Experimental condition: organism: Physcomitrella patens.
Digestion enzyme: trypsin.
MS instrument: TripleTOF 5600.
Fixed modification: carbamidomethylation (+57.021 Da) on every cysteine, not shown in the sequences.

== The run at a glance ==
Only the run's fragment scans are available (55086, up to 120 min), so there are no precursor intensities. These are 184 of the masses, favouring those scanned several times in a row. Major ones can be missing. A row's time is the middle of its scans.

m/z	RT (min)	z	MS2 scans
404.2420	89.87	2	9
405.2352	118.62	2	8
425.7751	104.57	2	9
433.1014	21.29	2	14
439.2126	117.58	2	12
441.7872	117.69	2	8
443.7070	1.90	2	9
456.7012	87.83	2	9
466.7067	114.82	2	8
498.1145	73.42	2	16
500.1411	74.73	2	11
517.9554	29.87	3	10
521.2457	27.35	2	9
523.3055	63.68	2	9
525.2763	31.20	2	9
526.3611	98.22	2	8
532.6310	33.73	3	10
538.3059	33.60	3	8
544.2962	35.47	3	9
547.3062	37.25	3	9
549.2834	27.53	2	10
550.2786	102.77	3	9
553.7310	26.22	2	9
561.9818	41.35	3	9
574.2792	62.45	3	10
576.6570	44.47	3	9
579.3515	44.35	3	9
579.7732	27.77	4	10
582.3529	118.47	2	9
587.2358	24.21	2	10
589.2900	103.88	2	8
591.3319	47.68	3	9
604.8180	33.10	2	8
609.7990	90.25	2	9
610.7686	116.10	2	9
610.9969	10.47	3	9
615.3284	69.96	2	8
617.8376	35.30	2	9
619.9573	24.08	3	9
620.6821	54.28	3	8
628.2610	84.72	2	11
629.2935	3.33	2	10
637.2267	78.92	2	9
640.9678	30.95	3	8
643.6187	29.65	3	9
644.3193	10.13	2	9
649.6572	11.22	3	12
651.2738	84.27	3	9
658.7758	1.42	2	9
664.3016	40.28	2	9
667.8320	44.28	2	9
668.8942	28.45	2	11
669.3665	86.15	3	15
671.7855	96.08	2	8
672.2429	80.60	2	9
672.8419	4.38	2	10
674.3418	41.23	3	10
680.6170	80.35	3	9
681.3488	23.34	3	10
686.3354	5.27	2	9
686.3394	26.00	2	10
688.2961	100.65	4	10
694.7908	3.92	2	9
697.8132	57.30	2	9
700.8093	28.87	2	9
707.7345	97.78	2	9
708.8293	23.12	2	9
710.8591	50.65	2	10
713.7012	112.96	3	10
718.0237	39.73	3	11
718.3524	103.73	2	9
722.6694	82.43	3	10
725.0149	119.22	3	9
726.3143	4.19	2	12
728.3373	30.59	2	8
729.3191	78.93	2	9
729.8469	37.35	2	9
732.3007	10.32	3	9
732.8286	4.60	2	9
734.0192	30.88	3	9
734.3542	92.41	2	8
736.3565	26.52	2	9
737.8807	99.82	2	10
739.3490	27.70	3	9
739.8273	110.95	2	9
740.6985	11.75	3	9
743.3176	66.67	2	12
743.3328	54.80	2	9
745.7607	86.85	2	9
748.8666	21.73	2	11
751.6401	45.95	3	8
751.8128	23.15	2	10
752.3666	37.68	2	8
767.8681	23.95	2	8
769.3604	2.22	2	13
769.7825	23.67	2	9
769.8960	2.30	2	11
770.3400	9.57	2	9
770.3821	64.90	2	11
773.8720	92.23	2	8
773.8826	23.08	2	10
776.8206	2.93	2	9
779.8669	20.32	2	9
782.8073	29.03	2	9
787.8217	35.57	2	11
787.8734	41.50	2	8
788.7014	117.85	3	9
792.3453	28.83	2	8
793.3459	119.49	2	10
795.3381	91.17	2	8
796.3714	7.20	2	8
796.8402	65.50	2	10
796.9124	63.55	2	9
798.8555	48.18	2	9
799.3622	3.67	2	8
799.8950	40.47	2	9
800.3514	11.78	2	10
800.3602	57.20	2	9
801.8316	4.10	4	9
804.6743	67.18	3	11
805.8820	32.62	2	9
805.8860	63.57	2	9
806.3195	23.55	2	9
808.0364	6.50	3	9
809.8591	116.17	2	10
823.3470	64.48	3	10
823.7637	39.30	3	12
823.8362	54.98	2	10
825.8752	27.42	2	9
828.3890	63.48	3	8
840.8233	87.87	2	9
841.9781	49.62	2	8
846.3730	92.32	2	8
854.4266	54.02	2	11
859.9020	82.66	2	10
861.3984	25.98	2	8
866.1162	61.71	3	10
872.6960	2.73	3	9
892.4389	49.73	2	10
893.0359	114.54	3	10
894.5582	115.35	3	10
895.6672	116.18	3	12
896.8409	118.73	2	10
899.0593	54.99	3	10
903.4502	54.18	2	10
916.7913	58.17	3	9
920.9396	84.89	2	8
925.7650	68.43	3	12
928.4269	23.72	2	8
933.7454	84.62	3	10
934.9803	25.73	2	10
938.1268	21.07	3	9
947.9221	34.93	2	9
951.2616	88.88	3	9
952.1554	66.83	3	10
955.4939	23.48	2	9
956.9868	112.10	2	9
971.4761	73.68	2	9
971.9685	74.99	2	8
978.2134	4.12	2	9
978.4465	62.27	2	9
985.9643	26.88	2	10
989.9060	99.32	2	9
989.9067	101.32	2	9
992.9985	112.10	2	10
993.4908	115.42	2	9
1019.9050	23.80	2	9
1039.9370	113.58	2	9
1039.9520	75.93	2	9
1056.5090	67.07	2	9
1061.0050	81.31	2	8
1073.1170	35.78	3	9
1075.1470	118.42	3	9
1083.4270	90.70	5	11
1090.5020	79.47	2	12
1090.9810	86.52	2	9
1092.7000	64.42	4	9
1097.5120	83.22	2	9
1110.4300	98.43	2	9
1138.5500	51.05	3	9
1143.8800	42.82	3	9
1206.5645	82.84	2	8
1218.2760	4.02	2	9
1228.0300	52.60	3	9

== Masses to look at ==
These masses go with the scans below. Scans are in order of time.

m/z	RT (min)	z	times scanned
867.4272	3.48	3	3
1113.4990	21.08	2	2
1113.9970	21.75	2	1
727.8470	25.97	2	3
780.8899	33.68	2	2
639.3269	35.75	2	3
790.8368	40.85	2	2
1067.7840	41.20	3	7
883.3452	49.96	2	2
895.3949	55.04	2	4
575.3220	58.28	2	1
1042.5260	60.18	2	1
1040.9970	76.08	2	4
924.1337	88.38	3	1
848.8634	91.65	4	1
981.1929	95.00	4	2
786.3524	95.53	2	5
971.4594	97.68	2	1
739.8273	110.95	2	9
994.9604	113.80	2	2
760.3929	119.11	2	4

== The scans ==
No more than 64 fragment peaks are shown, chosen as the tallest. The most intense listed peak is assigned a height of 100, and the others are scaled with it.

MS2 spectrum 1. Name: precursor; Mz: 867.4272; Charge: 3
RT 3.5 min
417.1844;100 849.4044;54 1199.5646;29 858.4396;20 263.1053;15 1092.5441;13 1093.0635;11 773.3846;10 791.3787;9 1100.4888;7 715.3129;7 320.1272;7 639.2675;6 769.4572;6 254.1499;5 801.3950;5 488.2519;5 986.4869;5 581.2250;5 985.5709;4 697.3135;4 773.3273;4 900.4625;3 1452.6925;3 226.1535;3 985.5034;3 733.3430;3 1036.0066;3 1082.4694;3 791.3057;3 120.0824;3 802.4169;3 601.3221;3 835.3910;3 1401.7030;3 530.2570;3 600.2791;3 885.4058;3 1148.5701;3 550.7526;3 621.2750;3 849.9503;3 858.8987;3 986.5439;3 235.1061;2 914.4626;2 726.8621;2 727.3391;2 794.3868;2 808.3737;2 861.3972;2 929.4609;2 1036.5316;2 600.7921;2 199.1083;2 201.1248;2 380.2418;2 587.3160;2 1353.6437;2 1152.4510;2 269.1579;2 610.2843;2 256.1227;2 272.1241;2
Putative peptide: VEVDHSFATNVPGVYAIGDVIPGPM[+15.9949]
Probability correct: 0.98
Interpreted peaks:
417.1844 y4
1199.5646 b11
263.1053 y2
1092.5441 b21 2+
1100.4888 b10
320.1272 y3
254.1499 internal-VPG
801.3950 y8
488.2519 internal-PGVYA
986.4869 b19 2+
900.4625 b17 2+
1452.6925 b14
985.5034 y10
1036.0066 b20 2+
1082.4694 b10-H2O
120.0824 F immonium
835.3910 b16-NH3 2+
1401.7030 y14
530.2570 y5
600.2791 b11 2+
885.4058 b8
1148.5701 y11
550.7526 b10 2+
235.1061 internal-SF
914.4626 y9
726.8621 b14 2+
199.1083 y2-CH4SO
201.1248 a2
1353.6437 b13
272.1241 internal-GDV

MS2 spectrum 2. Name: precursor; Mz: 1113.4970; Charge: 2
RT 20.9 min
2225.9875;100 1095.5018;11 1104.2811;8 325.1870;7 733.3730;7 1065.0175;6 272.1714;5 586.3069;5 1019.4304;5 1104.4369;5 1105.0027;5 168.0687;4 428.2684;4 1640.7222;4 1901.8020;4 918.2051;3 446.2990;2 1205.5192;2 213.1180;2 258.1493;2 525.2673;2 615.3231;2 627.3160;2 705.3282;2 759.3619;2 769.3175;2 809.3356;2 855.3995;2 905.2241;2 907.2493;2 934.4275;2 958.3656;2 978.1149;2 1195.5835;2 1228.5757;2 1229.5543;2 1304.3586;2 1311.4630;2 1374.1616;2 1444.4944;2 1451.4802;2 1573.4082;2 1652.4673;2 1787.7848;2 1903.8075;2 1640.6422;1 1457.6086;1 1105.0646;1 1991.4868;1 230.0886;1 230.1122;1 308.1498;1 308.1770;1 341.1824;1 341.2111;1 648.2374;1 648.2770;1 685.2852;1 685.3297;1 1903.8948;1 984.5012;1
Putative peptide: NPIGGFFSGGLFGSTSSSSS[+79.9663]PR
Probability correct: 0.50
Lower-ranked matches: NPIGGFFSGGLFGSTSSS[+79.9663]SSPR - 0.10; NPIGGFFSGGLFGSTSS[+79.9663]SSSPR - 0.10; NPIGGFFSGGLFGSTSSSS[+79.9663]SPR - 0.05
These differ only in where the modification sits.
Interpreted peaks for the leading candidate:
2225.9875 parent
325.1870 b3
733.3730 b7
272.1714 y2
586.3069 b6
1105.0027 parent-NH3 2+
1640.7222 y16
1901.8020 y19
934.4275 b10
958.3656 y9-NH3
1787.7848 y17

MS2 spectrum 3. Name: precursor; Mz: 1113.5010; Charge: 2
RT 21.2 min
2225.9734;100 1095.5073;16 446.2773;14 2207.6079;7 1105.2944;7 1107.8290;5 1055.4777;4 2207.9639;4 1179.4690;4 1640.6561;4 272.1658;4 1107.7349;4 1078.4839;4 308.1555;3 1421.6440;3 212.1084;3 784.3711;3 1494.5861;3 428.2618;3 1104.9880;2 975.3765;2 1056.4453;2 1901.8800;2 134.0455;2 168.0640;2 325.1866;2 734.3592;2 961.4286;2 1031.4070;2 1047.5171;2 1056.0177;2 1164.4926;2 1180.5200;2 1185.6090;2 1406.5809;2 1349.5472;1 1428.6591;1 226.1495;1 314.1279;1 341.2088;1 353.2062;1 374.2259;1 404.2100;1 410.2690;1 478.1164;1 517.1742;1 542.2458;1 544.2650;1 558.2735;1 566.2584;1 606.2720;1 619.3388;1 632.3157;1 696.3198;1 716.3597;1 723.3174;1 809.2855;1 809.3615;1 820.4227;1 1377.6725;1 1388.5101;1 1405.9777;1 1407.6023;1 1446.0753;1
Putative peptide: NPIGGFFSGGLFGSTSSSSS[+79.9663]PR
Probability correct: 0.30
Lower-ranked matches: NPIGGFFSGGLFGSTSSS[+79.9663]SSPR - 0.05; NPIGGFFSGGLFGSTSSSS[+79.9663]SPR - 0.05; NPIGGFFSGGLFGSTSS[+79.9663]SSSPR - 0.05
These differ only in where the modification sits.
Interpreted peaks for the leading candidate:
2225.9734 parent
1179.4690 y11
308.1555 b3-NH3
1104.9880 parent-NH3 2+
975.3765 y9
325.1866 b3
1047.5171 b11
1406.5809 y14
1349.5472 y13

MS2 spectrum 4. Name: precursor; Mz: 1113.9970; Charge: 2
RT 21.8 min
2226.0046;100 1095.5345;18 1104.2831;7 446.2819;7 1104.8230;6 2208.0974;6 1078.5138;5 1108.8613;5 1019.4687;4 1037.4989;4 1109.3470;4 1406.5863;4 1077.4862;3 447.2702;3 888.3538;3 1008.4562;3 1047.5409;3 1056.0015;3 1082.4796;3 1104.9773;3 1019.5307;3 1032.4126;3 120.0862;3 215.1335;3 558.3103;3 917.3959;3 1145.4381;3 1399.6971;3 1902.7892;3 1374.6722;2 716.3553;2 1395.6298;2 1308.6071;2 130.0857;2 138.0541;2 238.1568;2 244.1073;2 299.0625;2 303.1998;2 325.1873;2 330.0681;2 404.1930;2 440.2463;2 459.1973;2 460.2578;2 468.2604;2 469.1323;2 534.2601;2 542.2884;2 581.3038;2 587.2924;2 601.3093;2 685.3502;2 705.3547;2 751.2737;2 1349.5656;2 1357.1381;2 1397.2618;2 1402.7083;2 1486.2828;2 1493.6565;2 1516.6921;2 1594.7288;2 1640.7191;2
Putative peptide: NPIGGFFSGGLFGSTSSSSS[+79.9663]PR picked at isotope +1
Probability correct: 0.45
Lower-ranked matches: NPIGGFFSGGLFGSTSSSS[+79.9663]SPR picked at isotope +1 - 0.10; NPIGGFFSGGLFGSTSSS[+79.9663]SSPR picked at isotope +1 - 0.10; NPIGGFFSGGLFGSTSS[+79.9663]SSSPR picked at isotope +1 - 0.05
These differ only in where the modification sits.
Interpreted peaks for the leading candidate:
2226.0046 parent
1406.5863 y14
888.3538 y8
1047.5409 b11
1104.9773 parent-NH3 2+
1032.4126 y10
716.3553 b7-NH3
1395.6298 y15-H3PO4
1308.6071 y14-H3PO4
325.1873 b3
1349.5656 y13
1493.6565 y15
1640.7191 y16

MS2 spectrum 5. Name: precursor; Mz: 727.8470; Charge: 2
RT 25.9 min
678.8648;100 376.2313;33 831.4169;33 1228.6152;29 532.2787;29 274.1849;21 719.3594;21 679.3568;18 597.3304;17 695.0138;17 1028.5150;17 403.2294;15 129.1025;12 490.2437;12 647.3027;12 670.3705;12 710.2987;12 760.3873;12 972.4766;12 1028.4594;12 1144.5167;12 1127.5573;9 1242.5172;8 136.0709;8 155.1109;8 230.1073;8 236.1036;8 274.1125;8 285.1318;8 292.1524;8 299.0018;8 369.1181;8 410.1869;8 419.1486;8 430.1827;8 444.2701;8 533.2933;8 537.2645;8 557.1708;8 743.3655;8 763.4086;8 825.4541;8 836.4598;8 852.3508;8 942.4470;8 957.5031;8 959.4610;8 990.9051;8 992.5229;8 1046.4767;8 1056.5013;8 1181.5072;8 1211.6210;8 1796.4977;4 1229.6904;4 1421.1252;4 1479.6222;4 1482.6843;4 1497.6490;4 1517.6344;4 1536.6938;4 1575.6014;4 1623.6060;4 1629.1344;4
Putative peptide: KTVS[+79.9663]QALDEEVR
Probability correct: 0.95
Interpreted peaks:
678.8648 parent-H3PO4 2+
831.4169 y7
1228.6152 y11-H3PO4
532.2787 y4
274.1849 y2
597.3304 b6-H3PO4
1028.5150 y9-H3PO4
403.2294 y3
647.3027 y5
760.3873 y6
1127.5573 y10-H3PO4
743.3655 y6-NH3
825.4541 b8-H3PO4
942.4470 y8-NH3
959.4610 y8
1181.5072 b10

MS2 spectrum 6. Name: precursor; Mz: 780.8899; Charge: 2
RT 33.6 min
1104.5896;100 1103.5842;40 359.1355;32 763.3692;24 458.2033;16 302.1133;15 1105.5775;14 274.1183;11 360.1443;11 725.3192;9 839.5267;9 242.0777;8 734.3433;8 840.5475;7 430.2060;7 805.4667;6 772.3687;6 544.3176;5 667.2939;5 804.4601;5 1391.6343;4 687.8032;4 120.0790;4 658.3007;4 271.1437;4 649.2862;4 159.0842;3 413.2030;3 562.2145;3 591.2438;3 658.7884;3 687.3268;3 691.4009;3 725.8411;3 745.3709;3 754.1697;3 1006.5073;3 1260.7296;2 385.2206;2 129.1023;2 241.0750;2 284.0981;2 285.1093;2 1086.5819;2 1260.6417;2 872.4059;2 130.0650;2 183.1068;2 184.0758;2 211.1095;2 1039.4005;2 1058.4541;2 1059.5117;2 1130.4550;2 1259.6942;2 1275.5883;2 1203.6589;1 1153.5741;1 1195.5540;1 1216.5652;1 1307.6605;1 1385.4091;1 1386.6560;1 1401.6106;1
Putative peptide: DWGVPSDLFGALAGR
Probability correct: 0.90
Interpreted peaks:
1103.5842 y11
359.1355 b3
458.2033 b4
302.1133 b2
274.1183 a2
430.2060 a4
772.3687 parent-NH3 2+
544.3176 y6
804.4601 y8
120.0790 F immonium
413.2030 internal-PSDL
691.4009 y7
284.0981 b2-H2O
1259.6942 y13
1386.6560 b14

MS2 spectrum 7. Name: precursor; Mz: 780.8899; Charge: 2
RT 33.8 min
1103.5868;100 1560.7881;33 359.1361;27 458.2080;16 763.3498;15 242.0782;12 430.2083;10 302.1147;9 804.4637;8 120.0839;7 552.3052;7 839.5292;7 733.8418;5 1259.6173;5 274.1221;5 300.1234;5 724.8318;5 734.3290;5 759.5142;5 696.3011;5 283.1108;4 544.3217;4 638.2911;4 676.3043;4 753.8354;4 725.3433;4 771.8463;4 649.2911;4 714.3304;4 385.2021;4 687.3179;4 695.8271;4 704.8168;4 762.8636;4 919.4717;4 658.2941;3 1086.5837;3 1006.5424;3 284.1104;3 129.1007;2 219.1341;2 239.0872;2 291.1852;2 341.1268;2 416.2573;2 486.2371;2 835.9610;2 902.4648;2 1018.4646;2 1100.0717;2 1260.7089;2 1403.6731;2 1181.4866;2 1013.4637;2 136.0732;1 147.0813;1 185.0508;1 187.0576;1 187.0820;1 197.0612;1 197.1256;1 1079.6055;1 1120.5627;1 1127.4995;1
The same precursor as scan 6 and at about the same time. Recurring here: that scan's b2, b3, b4, y6, y8 and y11.
Putative peptide: DWGVPSDLFGALAGR
Probability correct: 0.90
Interpreted peaks:
1103.5868 y11
1560.7881 parent
359.1361 b3
458.2080 b4
430.2083 a4
302.1147 b2
804.4637 y8
552.3052 y11 2+
274.1221 a2
544.3217 y6
1006.5424 y10
341.1268 b3-H2O
416.2573 y4
902.4648 y9-NH3
1127.4995 b11-H2O

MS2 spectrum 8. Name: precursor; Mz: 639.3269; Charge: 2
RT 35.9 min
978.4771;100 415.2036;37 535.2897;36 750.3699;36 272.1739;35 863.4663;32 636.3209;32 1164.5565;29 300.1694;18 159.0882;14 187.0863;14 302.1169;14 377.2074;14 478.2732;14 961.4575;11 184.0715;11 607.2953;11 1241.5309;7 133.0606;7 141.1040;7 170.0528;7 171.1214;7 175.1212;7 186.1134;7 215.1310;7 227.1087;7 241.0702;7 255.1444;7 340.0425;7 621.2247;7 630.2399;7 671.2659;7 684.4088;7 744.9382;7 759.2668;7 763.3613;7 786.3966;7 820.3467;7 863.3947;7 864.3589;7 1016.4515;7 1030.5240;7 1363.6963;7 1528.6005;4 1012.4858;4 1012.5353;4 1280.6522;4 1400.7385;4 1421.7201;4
Putative peptide: LWDLNTGTTTR
Probability correct: 0.99
Interpreted peaks:
978.4771 y9
415.2036 b3
535.2897 y5
750.3699 y7
272.1739 a2
863.4663 y8
636.3209 y6
1164.5565 y10
300.1694 b2
377.2074 y3
961.4575 y9-NH3
175.1212 y1

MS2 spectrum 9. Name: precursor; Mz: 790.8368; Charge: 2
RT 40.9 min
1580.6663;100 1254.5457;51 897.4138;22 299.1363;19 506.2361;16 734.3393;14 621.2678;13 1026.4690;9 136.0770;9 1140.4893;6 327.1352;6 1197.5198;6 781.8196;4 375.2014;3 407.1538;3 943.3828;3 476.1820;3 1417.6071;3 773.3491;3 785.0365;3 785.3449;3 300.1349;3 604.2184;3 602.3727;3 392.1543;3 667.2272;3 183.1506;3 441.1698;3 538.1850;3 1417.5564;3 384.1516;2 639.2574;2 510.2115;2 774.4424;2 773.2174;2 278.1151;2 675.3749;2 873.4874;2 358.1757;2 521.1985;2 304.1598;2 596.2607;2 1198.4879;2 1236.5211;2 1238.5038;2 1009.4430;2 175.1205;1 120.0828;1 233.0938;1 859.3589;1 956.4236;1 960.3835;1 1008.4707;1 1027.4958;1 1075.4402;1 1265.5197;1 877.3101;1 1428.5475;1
Putative peptide: YYGGNEYIDMAER
Probability correct: 0.99
Interpreted peaks:
1580.6663 parent
1254.5457 y11
897.4138 y7
299.1363 a2
506.2361 y4
734.3393 y6
621.2678 y5
1026.4690 y8
136.0770 Y immonium
1140.4893 y9
327.1352 b2
1197.5198 y10
781.8196 parent-H2O 2+
375.2014 y3
407.1538 internal-NEY
943.3828 b8-NH3
1417.6071 y12
392.1543 internal-YGGN
667.2272 b6-NH3
441.1698 b4
538.1850 b5-NH3
384.1516 b3
278.1151 internal-YGG
358.1757 y3-NH3
304.1598 y2
1236.5211 y11-H2O
1009.4430 y8-NH3
175.1205 y1
1075.4402 b9

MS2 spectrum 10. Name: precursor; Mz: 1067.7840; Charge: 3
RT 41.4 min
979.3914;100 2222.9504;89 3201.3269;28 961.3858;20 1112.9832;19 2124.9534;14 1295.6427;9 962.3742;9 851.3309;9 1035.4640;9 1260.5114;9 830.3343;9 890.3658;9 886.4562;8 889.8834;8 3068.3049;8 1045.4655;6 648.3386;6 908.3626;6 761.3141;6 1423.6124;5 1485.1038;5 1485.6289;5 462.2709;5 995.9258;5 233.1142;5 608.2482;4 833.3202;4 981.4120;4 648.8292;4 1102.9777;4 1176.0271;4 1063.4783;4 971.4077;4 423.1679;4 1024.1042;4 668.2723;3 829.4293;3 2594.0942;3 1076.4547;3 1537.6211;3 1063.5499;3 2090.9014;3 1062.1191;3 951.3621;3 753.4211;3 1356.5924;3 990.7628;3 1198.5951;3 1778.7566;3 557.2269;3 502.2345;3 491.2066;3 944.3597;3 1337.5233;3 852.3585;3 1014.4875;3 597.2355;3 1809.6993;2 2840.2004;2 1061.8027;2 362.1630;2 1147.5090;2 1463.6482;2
Putative peptide: MYQGGAGGEGAPPSYGGSDS[+79.9663]PPSGAGPKIEEVD
Probability correct: 0.80
Lower-ranked matches: MYQGGAGGEGAPPSYGGS[+79.9663]DSPPSGAGPKIEEVD - 0.15
These differ only in where the modification sits.
Interpreted peaks for the leading candidate:
979.3914 b11
2222.9504 y22
3201.3269 parent
961.3858 b11-H2O
2124.9534 y22-H3PO4
1295.6427 y13
962.3742 b11-NH3
851.3309 b9
1260.5114 b14
886.4562 y8
889.8834 y18 2+
3068.3049 b32
648.3386 y13 2+
908.3626 b10
1423.6124 b15
1485.1038 b31 2+
233.1142 y2
608.2482 b6
833.3202 b9-H2O
1102.9777 y22-H2O 2+
1176.0271 y24 2+
971.4077 y19 2+
423.1679 b3
1024.1042 y32 3+
829.4293 y7
2594.0942 y27
1076.4547 b12
1537.6211 b17
1062.1191 parent-NH3 3+
1198.5951 y12
1778.7566 y18
502.2345 internal-PPSYG
491.2066 y4
852.3585 y17-H2O 2+
2840.2004 b30
362.1630 y3
1147.5090 y23 2+

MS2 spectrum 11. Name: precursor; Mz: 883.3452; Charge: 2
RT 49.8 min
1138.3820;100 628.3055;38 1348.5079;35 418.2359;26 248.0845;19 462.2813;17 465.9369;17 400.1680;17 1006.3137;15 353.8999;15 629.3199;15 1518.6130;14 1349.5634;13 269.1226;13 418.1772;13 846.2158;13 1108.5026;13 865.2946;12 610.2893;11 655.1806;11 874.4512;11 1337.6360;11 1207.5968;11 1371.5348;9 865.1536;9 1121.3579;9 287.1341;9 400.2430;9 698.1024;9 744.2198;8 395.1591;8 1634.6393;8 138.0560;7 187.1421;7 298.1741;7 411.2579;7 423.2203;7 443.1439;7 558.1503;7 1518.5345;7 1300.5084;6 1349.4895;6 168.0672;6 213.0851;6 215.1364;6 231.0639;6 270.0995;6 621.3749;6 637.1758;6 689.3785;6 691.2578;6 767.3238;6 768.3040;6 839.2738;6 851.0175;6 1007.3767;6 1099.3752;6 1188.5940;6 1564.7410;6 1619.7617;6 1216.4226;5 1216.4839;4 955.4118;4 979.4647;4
Putative peptide: AQSMPLPDDDDDAFDN
Probability correct: 0.90
Interpreted peaks:
1138.3820 y10
628.3055 b6
1348.5079 y12
248.0845 y2
400.1680 b4-H2O
1518.6130 b14
269.1226 b3-H2O
418.1772 b4
1371.5348 b13
1121.3579 y10-NH3
287.1341 b3
395.1591 y3
423.2203 internal-PLPD
1300.5084 b12
213.0851 internal-PD
231.0639 y2-NH3
955.4118 b9

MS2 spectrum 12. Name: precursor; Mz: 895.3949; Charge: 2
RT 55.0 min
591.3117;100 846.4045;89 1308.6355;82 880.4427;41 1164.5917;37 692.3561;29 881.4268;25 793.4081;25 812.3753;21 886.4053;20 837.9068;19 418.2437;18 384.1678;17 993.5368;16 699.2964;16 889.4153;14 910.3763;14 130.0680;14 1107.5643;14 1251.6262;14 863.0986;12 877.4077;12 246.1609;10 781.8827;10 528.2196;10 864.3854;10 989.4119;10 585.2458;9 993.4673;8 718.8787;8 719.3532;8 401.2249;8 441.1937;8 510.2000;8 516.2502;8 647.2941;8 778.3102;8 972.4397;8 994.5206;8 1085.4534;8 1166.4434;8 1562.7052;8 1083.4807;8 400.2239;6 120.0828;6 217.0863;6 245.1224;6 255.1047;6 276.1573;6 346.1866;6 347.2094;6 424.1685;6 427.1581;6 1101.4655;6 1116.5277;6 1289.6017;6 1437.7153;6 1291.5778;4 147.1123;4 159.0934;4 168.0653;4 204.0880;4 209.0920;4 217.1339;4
Putative peptide: S[+79.9663]WQGSGNLSTTPFAEK
Probability correct: 0.99
Interpreted peaks:
591.3117 y5
846.4045 parent-H3PO4 2+
1308.6355 y13
880.4427 y8
1164.5917 y11
692.3561 y6
793.4081 y7
812.3753 b8-H3PO4
384.1678 b3-H3PO4
993.5368 y9
699.2964 b7-H3PO4
1107.5643 y10
1251.6262 y12
528.2196 b5-H3PO4
585.2458 b6-H3PO4
441.1937 b4-H3PO4
120.0828 F immonium
276.1573 y2
147.1123 y1
159.0934 W immonium

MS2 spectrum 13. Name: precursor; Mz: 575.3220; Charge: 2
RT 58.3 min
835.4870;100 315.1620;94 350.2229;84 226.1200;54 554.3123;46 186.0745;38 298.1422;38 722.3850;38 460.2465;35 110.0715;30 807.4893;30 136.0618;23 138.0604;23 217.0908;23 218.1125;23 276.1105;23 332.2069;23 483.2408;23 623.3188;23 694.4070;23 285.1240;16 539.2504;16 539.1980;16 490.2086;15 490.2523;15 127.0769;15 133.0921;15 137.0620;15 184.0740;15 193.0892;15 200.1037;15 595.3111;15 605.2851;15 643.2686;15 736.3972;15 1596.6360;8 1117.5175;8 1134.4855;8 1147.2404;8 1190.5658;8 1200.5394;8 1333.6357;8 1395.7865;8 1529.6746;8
Putative peptide: VLHFGPAIPQA
Probability correct: 0.98
Interpreted peaks:
835.4870 b8
315.1620 y3
350.2229 b3
226.1200 internal-PQ
554.3123 b5
298.1422 y3-NH3
722.3850 b7
110.0715 H immonium
807.4893 a8
218.1125 y2
332.2069 b3-H2O
694.4070 a7
200.1037 y2-H2O

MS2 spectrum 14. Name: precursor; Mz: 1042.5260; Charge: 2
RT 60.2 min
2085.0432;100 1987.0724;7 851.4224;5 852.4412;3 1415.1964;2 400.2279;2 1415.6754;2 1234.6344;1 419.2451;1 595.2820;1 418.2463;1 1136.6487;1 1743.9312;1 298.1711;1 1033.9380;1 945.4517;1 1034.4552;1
Putative peptide: RNLPGTPDPEAEVIALS[+79.9663]PK
Probability correct: 0.60
Interpreted peaks:
851.4224 b8
595.2820 y5

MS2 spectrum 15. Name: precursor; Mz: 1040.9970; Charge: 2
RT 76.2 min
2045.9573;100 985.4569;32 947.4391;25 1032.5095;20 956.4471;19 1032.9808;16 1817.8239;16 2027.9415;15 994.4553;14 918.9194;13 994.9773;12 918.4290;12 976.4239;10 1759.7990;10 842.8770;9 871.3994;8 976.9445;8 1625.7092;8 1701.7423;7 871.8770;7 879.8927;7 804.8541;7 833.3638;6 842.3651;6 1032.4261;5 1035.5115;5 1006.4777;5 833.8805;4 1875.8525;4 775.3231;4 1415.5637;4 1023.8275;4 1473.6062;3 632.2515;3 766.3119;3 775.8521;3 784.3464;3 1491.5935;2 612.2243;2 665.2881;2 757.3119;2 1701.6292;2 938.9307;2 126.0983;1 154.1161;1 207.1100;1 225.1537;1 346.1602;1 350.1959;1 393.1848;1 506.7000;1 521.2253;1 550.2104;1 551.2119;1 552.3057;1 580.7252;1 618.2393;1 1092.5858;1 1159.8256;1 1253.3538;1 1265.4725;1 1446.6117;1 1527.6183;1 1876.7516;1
Putative peptide: not identified

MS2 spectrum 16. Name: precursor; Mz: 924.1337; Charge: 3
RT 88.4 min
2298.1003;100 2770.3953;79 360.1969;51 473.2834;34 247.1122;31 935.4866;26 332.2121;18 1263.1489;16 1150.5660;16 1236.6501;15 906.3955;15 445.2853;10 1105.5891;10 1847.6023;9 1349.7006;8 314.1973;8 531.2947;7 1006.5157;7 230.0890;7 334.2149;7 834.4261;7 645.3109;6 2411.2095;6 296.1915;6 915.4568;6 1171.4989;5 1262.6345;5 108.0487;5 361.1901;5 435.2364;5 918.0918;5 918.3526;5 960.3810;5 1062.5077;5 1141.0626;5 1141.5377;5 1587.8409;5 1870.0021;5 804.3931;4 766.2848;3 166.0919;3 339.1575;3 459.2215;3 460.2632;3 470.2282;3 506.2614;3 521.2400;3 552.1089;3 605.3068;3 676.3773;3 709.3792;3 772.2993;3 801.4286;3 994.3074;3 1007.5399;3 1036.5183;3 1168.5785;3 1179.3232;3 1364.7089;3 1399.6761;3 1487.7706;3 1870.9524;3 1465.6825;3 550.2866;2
Putative peptide: VM[+15.9949]LLPESDPNATHIMVATGTGIAPYR
Probability correct: 0.90
Interpreted peaks:
2298.1003 y22
2770.3953 parent
360.1969 b3
473.2834 b4
247.1122 b2
935.4866 y9
1236.6501 y12
445.2853 a4
1105.5891 y11
1349.7006 y13
1006.5157 y10
2411.2095 y23
1262.6345 y24 2+
435.2364 y3
1141.0626 y22-NH3 2+
1587.8409 y15
676.3773 y6
1036.5183 y20 2+
1168.5785 b23 2+

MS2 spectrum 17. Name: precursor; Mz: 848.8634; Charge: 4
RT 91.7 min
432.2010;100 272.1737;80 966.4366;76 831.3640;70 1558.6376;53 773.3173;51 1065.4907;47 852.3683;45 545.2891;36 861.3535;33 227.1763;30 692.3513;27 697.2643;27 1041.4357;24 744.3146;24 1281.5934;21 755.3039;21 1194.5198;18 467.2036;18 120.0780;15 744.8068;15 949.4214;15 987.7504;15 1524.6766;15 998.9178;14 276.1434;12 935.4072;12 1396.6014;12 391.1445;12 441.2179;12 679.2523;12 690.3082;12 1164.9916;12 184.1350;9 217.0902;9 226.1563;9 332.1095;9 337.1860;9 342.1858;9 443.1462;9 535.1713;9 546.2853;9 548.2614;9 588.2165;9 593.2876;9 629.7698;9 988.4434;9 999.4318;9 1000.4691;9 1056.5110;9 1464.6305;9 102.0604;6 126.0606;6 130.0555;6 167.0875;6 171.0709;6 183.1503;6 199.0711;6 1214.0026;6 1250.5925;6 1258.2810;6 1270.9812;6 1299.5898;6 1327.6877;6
Putative peptide: RDGLM[+15.9949]ATHDEDTEAYFQDSEVNCFLCPR
Probability correct: 0.99
Interpreted peaks:
432.2010 y3
272.1737 y2
966.4366 y7
1558.6376 b14
1065.4907 y8
852.3683 b15-H2O 2+
545.2891 y4
861.3535 b15 2+
692.3513 y5
744.3146 b13 2+
1281.5934 y10
1194.5198 y9
120.0780 F immonium
987.7504 b25 3+
1524.6766 y12
998.9178 b17 2+
935.4072 y23 3+
1396.6014 y11
332.1095 internal-DSE
1214.0026 b21 2+

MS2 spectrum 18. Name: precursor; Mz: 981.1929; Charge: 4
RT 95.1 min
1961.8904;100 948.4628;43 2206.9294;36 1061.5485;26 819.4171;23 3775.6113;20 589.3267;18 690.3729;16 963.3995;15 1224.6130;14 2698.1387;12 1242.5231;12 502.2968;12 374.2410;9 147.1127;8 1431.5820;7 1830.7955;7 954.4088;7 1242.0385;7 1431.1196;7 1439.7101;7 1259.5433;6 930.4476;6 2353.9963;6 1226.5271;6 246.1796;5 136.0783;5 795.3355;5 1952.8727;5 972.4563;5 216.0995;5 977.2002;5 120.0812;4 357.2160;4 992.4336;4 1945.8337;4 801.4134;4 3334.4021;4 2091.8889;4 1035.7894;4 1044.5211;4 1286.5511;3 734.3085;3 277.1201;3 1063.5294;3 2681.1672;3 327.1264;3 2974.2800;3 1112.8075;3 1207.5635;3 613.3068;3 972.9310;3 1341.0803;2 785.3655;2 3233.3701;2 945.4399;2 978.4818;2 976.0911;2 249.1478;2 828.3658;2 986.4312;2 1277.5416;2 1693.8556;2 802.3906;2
Putative peptide: FGSGNRDNDEERPDLQNFDFESQYLEETSQQVK
Probability correct: 0.99
Interpreted peaks:
948.4628 y8
2206.9294 b19
1061.5485 y9
819.4171 y7
3775.6113 b32
589.3267 y5
690.3729 y6
963.3995 b9
1224.6130 y10
2698.1387 b23
502.2968 y4
374.2410 y3
147.1127 y1
1830.7955 b16
954.4088 b24 3+
1242.0385 b21 2+
1431.1196 b24 2+
1439.7101 y12
930.4476 y8-H2O
2353.9963 b20
246.1796 y2
136.0783 Y immonium
795.3355 b14 2+
216.0995 internal-SQ
120.0812 F immonium
357.2160 y3-NH3
801.4134 y7-H2O
2091.8889 b18
1044.5211 y9-NH3
734.3085 b7
277.1201 internal-FE
2974.2800 b25
1207.5635 y10-NH3
972.9310 b17 2+
1341.0803 b23-NH3 2+
828.3658 b21 3+
802.3906 y7-NH3

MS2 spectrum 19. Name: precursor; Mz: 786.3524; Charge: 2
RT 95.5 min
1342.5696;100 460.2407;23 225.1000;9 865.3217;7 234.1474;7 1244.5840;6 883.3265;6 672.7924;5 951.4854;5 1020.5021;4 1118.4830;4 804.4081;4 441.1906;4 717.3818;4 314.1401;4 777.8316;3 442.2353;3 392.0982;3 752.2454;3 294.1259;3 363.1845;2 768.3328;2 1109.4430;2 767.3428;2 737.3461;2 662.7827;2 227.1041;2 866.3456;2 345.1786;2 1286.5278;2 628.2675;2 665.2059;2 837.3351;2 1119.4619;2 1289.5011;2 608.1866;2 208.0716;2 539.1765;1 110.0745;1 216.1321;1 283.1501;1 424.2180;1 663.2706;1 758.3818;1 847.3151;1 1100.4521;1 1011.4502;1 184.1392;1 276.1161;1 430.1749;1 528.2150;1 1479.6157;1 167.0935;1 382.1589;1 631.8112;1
Putative peptide: TKSHS[+79.9663]FSGSIPESK
Probability correct: 0.90
Interpreted peaks:
1342.5696 y12
460.2407 y4
225.1000 internal-SH
234.1474 y2
1244.5840 y12-H3PO4
951.4854 y9
1020.5021 y10-H3PO4
1118.4830 y10
804.4081 y8
717.3818 y7
777.8316 parent-NH3 2+
442.2353 y4-H2O
392.0982 internal-SHS[+79.9663]
363.1845 y3
662.7827 y12-H2O 2+
227.1041 internal-PE
345.1786 y3-H2O
628.2675 y11 2+
837.3351 b7-H2O
216.1321 y2-H2O
663.2706 y12-NH3 2+
1100.4521 y10-H2O

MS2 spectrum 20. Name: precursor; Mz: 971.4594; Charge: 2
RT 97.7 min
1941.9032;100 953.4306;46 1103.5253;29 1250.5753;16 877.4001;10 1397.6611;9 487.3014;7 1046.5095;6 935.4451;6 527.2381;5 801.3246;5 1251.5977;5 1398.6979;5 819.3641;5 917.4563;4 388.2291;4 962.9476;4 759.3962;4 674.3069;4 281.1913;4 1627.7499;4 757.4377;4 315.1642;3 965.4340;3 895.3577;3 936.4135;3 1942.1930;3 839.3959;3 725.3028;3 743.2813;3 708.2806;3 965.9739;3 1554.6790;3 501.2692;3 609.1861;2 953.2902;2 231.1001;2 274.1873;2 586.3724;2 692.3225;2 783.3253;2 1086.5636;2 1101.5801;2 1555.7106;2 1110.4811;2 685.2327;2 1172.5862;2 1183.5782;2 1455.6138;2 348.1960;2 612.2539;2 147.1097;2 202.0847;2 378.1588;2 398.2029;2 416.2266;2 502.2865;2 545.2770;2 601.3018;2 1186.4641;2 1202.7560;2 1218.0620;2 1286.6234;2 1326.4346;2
Putative peptide: SNLTEFFGECGNVVNVR
Probability correct: 0.99
Interpreted peaks:
1941.9032 parent
1103.5253 y10
1250.5753 y11
1397.6611 y12
487.3014 y4
1046.5095 y9
527.2381 b5-H2O
917.4563 y8
388.2291 y3
962.9476 parent-NH3 2+
674.3069 b6-H2O
1627.7499 y14
757.4377 y7
315.1642 b3
839.3959 b7
1554.6790 b14
274.1873 y2
586.3724 y5
692.3225 b6
1455.6138 b13
202.0847 b2
398.2029 b4-H2O

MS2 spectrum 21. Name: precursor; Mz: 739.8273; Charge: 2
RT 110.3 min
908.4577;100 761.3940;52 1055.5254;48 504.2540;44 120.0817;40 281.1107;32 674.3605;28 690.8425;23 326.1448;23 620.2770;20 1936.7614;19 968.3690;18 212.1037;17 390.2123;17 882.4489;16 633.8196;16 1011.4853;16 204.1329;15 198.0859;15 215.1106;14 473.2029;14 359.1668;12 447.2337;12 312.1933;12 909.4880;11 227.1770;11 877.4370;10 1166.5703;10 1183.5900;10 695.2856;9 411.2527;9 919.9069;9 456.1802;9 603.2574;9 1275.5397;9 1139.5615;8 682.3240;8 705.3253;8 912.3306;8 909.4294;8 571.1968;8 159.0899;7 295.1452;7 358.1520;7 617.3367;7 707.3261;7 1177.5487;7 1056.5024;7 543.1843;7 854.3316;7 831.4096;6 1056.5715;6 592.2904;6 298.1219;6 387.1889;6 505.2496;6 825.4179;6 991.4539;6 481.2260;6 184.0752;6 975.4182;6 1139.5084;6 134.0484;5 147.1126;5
Putative peptide: GGT[+79.9663]QFFSGIGGWGK
Probability correct: 0.99
Interpreted peaks:
908.4577 y9
761.3940 y8
1055.5254 y10
504.2540 y5
120.0817 F immonium
674.3605 y7
690.8425 parent-H3PO4 2+
326.1448 b4-H3PO4
620.2770 b6-H3PO4
390.2123 y3
633.8196 y12-H3PO4 2+
204.1329 y2
198.0859 b3-H3PO4
447.2337 y4
1166.5703 y11-NH3
1183.5900 y11
571.1968 b5
159.0899 W immonium
295.1452 internal-FF
358.1520 internal-GGWG
617.3367 y6
1177.5487 b12-H3PO4
592.2904 y11 2+
991.4539 b11-H3PO4
147.1126 y1

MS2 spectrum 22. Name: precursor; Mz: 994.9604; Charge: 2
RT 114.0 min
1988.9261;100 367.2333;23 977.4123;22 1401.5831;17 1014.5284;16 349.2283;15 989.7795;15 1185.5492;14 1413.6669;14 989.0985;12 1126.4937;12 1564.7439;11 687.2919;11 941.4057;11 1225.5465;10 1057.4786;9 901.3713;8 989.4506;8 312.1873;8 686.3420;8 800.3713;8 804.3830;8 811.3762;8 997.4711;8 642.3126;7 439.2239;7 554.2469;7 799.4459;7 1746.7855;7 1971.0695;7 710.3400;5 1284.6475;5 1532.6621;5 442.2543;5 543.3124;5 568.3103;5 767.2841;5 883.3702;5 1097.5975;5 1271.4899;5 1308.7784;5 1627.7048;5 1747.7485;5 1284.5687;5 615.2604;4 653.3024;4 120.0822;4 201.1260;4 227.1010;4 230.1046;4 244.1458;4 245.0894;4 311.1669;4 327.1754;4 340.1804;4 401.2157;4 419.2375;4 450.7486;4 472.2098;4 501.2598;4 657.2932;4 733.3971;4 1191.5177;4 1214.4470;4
Putative peptide: ELGFEEVQEQFVDEYK
Probability correct: 0.99
Interpreted peaks:
1988.9261 parent
1185.5492 y9
1413.6669 y11
687.2919 b6-H2O
1057.4786 y8
800.3713 y6
804.3830 b7
439.2239 y3
554.2469 y4
1746.7855 y14
1532.6621 b13-H2O
653.3024 y5
120.0822 F immonium

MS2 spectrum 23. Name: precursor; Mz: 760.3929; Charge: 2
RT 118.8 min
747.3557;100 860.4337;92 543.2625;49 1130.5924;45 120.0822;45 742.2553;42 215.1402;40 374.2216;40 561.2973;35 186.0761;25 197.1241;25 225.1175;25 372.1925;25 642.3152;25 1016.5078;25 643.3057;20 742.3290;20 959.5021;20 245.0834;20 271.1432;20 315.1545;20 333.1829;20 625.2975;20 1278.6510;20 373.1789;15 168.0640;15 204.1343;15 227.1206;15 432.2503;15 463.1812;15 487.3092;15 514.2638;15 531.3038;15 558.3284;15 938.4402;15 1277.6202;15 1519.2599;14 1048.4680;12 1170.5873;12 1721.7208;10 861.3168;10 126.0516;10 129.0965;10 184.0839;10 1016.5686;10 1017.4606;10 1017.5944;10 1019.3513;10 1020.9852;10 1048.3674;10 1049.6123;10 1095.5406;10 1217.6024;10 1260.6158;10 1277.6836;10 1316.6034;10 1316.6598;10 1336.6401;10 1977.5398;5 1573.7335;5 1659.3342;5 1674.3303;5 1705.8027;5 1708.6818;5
Putative peptide: ELFNGVLWEVEGK
Probability correct: 0.99
Interpreted peaks:
747.3557 y6
543.2625 b5-H2O
1130.5924 y10
120.0822 F immonium
215.1402 a2
561.2973 y5
372.1925 b3-H2O
642.3152 b6-H2O
643.3057 b6-NH3
959.5021 b8
271.1432 internal-NGV
333.1829 y3
204.1343 y2
432.2503 y4
1170.5873 b10-NH3
1260.6158 y11-NH3
1277.6836 y11
1316.6598 b11

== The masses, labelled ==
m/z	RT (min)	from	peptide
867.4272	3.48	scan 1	VEVDHSFATNVPGVYAIGDVIPGPM[+15.9949]
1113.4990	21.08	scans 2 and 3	NPIGGFFSGGLFGSTSSSSS[+79.9663]PR (uncertain)
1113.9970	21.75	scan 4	NPIGGFFSGGLFGSTSSSSS[+79.9663]PR picked at isotope +1 (only a guess)
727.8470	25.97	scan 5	KTVS[+79.9663]QALDEEVR
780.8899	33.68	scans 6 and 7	DWGVPSDLFGALAGR
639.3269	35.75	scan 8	LWDLNTGTTTR
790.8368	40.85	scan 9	YYGGNEYIDMAER
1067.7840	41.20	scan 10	MYQGGAGGEGAPPSYGGSDS[+79.9663]PPSGAGPKIEEVD (site uncertain)
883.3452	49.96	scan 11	AQSMPLPDDDDDAFDN
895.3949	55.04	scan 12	S[+79.9663]WQGSGNLSTTPFAEK
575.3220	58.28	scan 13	VLHFGPAIPQA
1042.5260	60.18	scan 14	RNLPGTPDPEAEVIALS[+79.9663]PK (uncertain)
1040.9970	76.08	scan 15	unlabelled
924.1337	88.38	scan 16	VM[+15.9949]LLPESDPNATHIMVATGTGIAPYR
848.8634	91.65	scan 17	RDGLM[+15.9949]ATHDEDTEAYFQDSEVNCFLCPR
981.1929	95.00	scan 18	FGSGNRDNDEERPDLQNFDFESQYLEETSQQVK
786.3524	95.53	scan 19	TKSHS[+79.9663]FSGSIPESK
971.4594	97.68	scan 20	SNLTEFFGECGNVVNVR
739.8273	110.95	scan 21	GGT[+79.9663]QFFSGIGGWGK
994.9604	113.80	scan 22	ELGFEEVQEQFVDEYK
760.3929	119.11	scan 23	ELFNGVLWEVEGK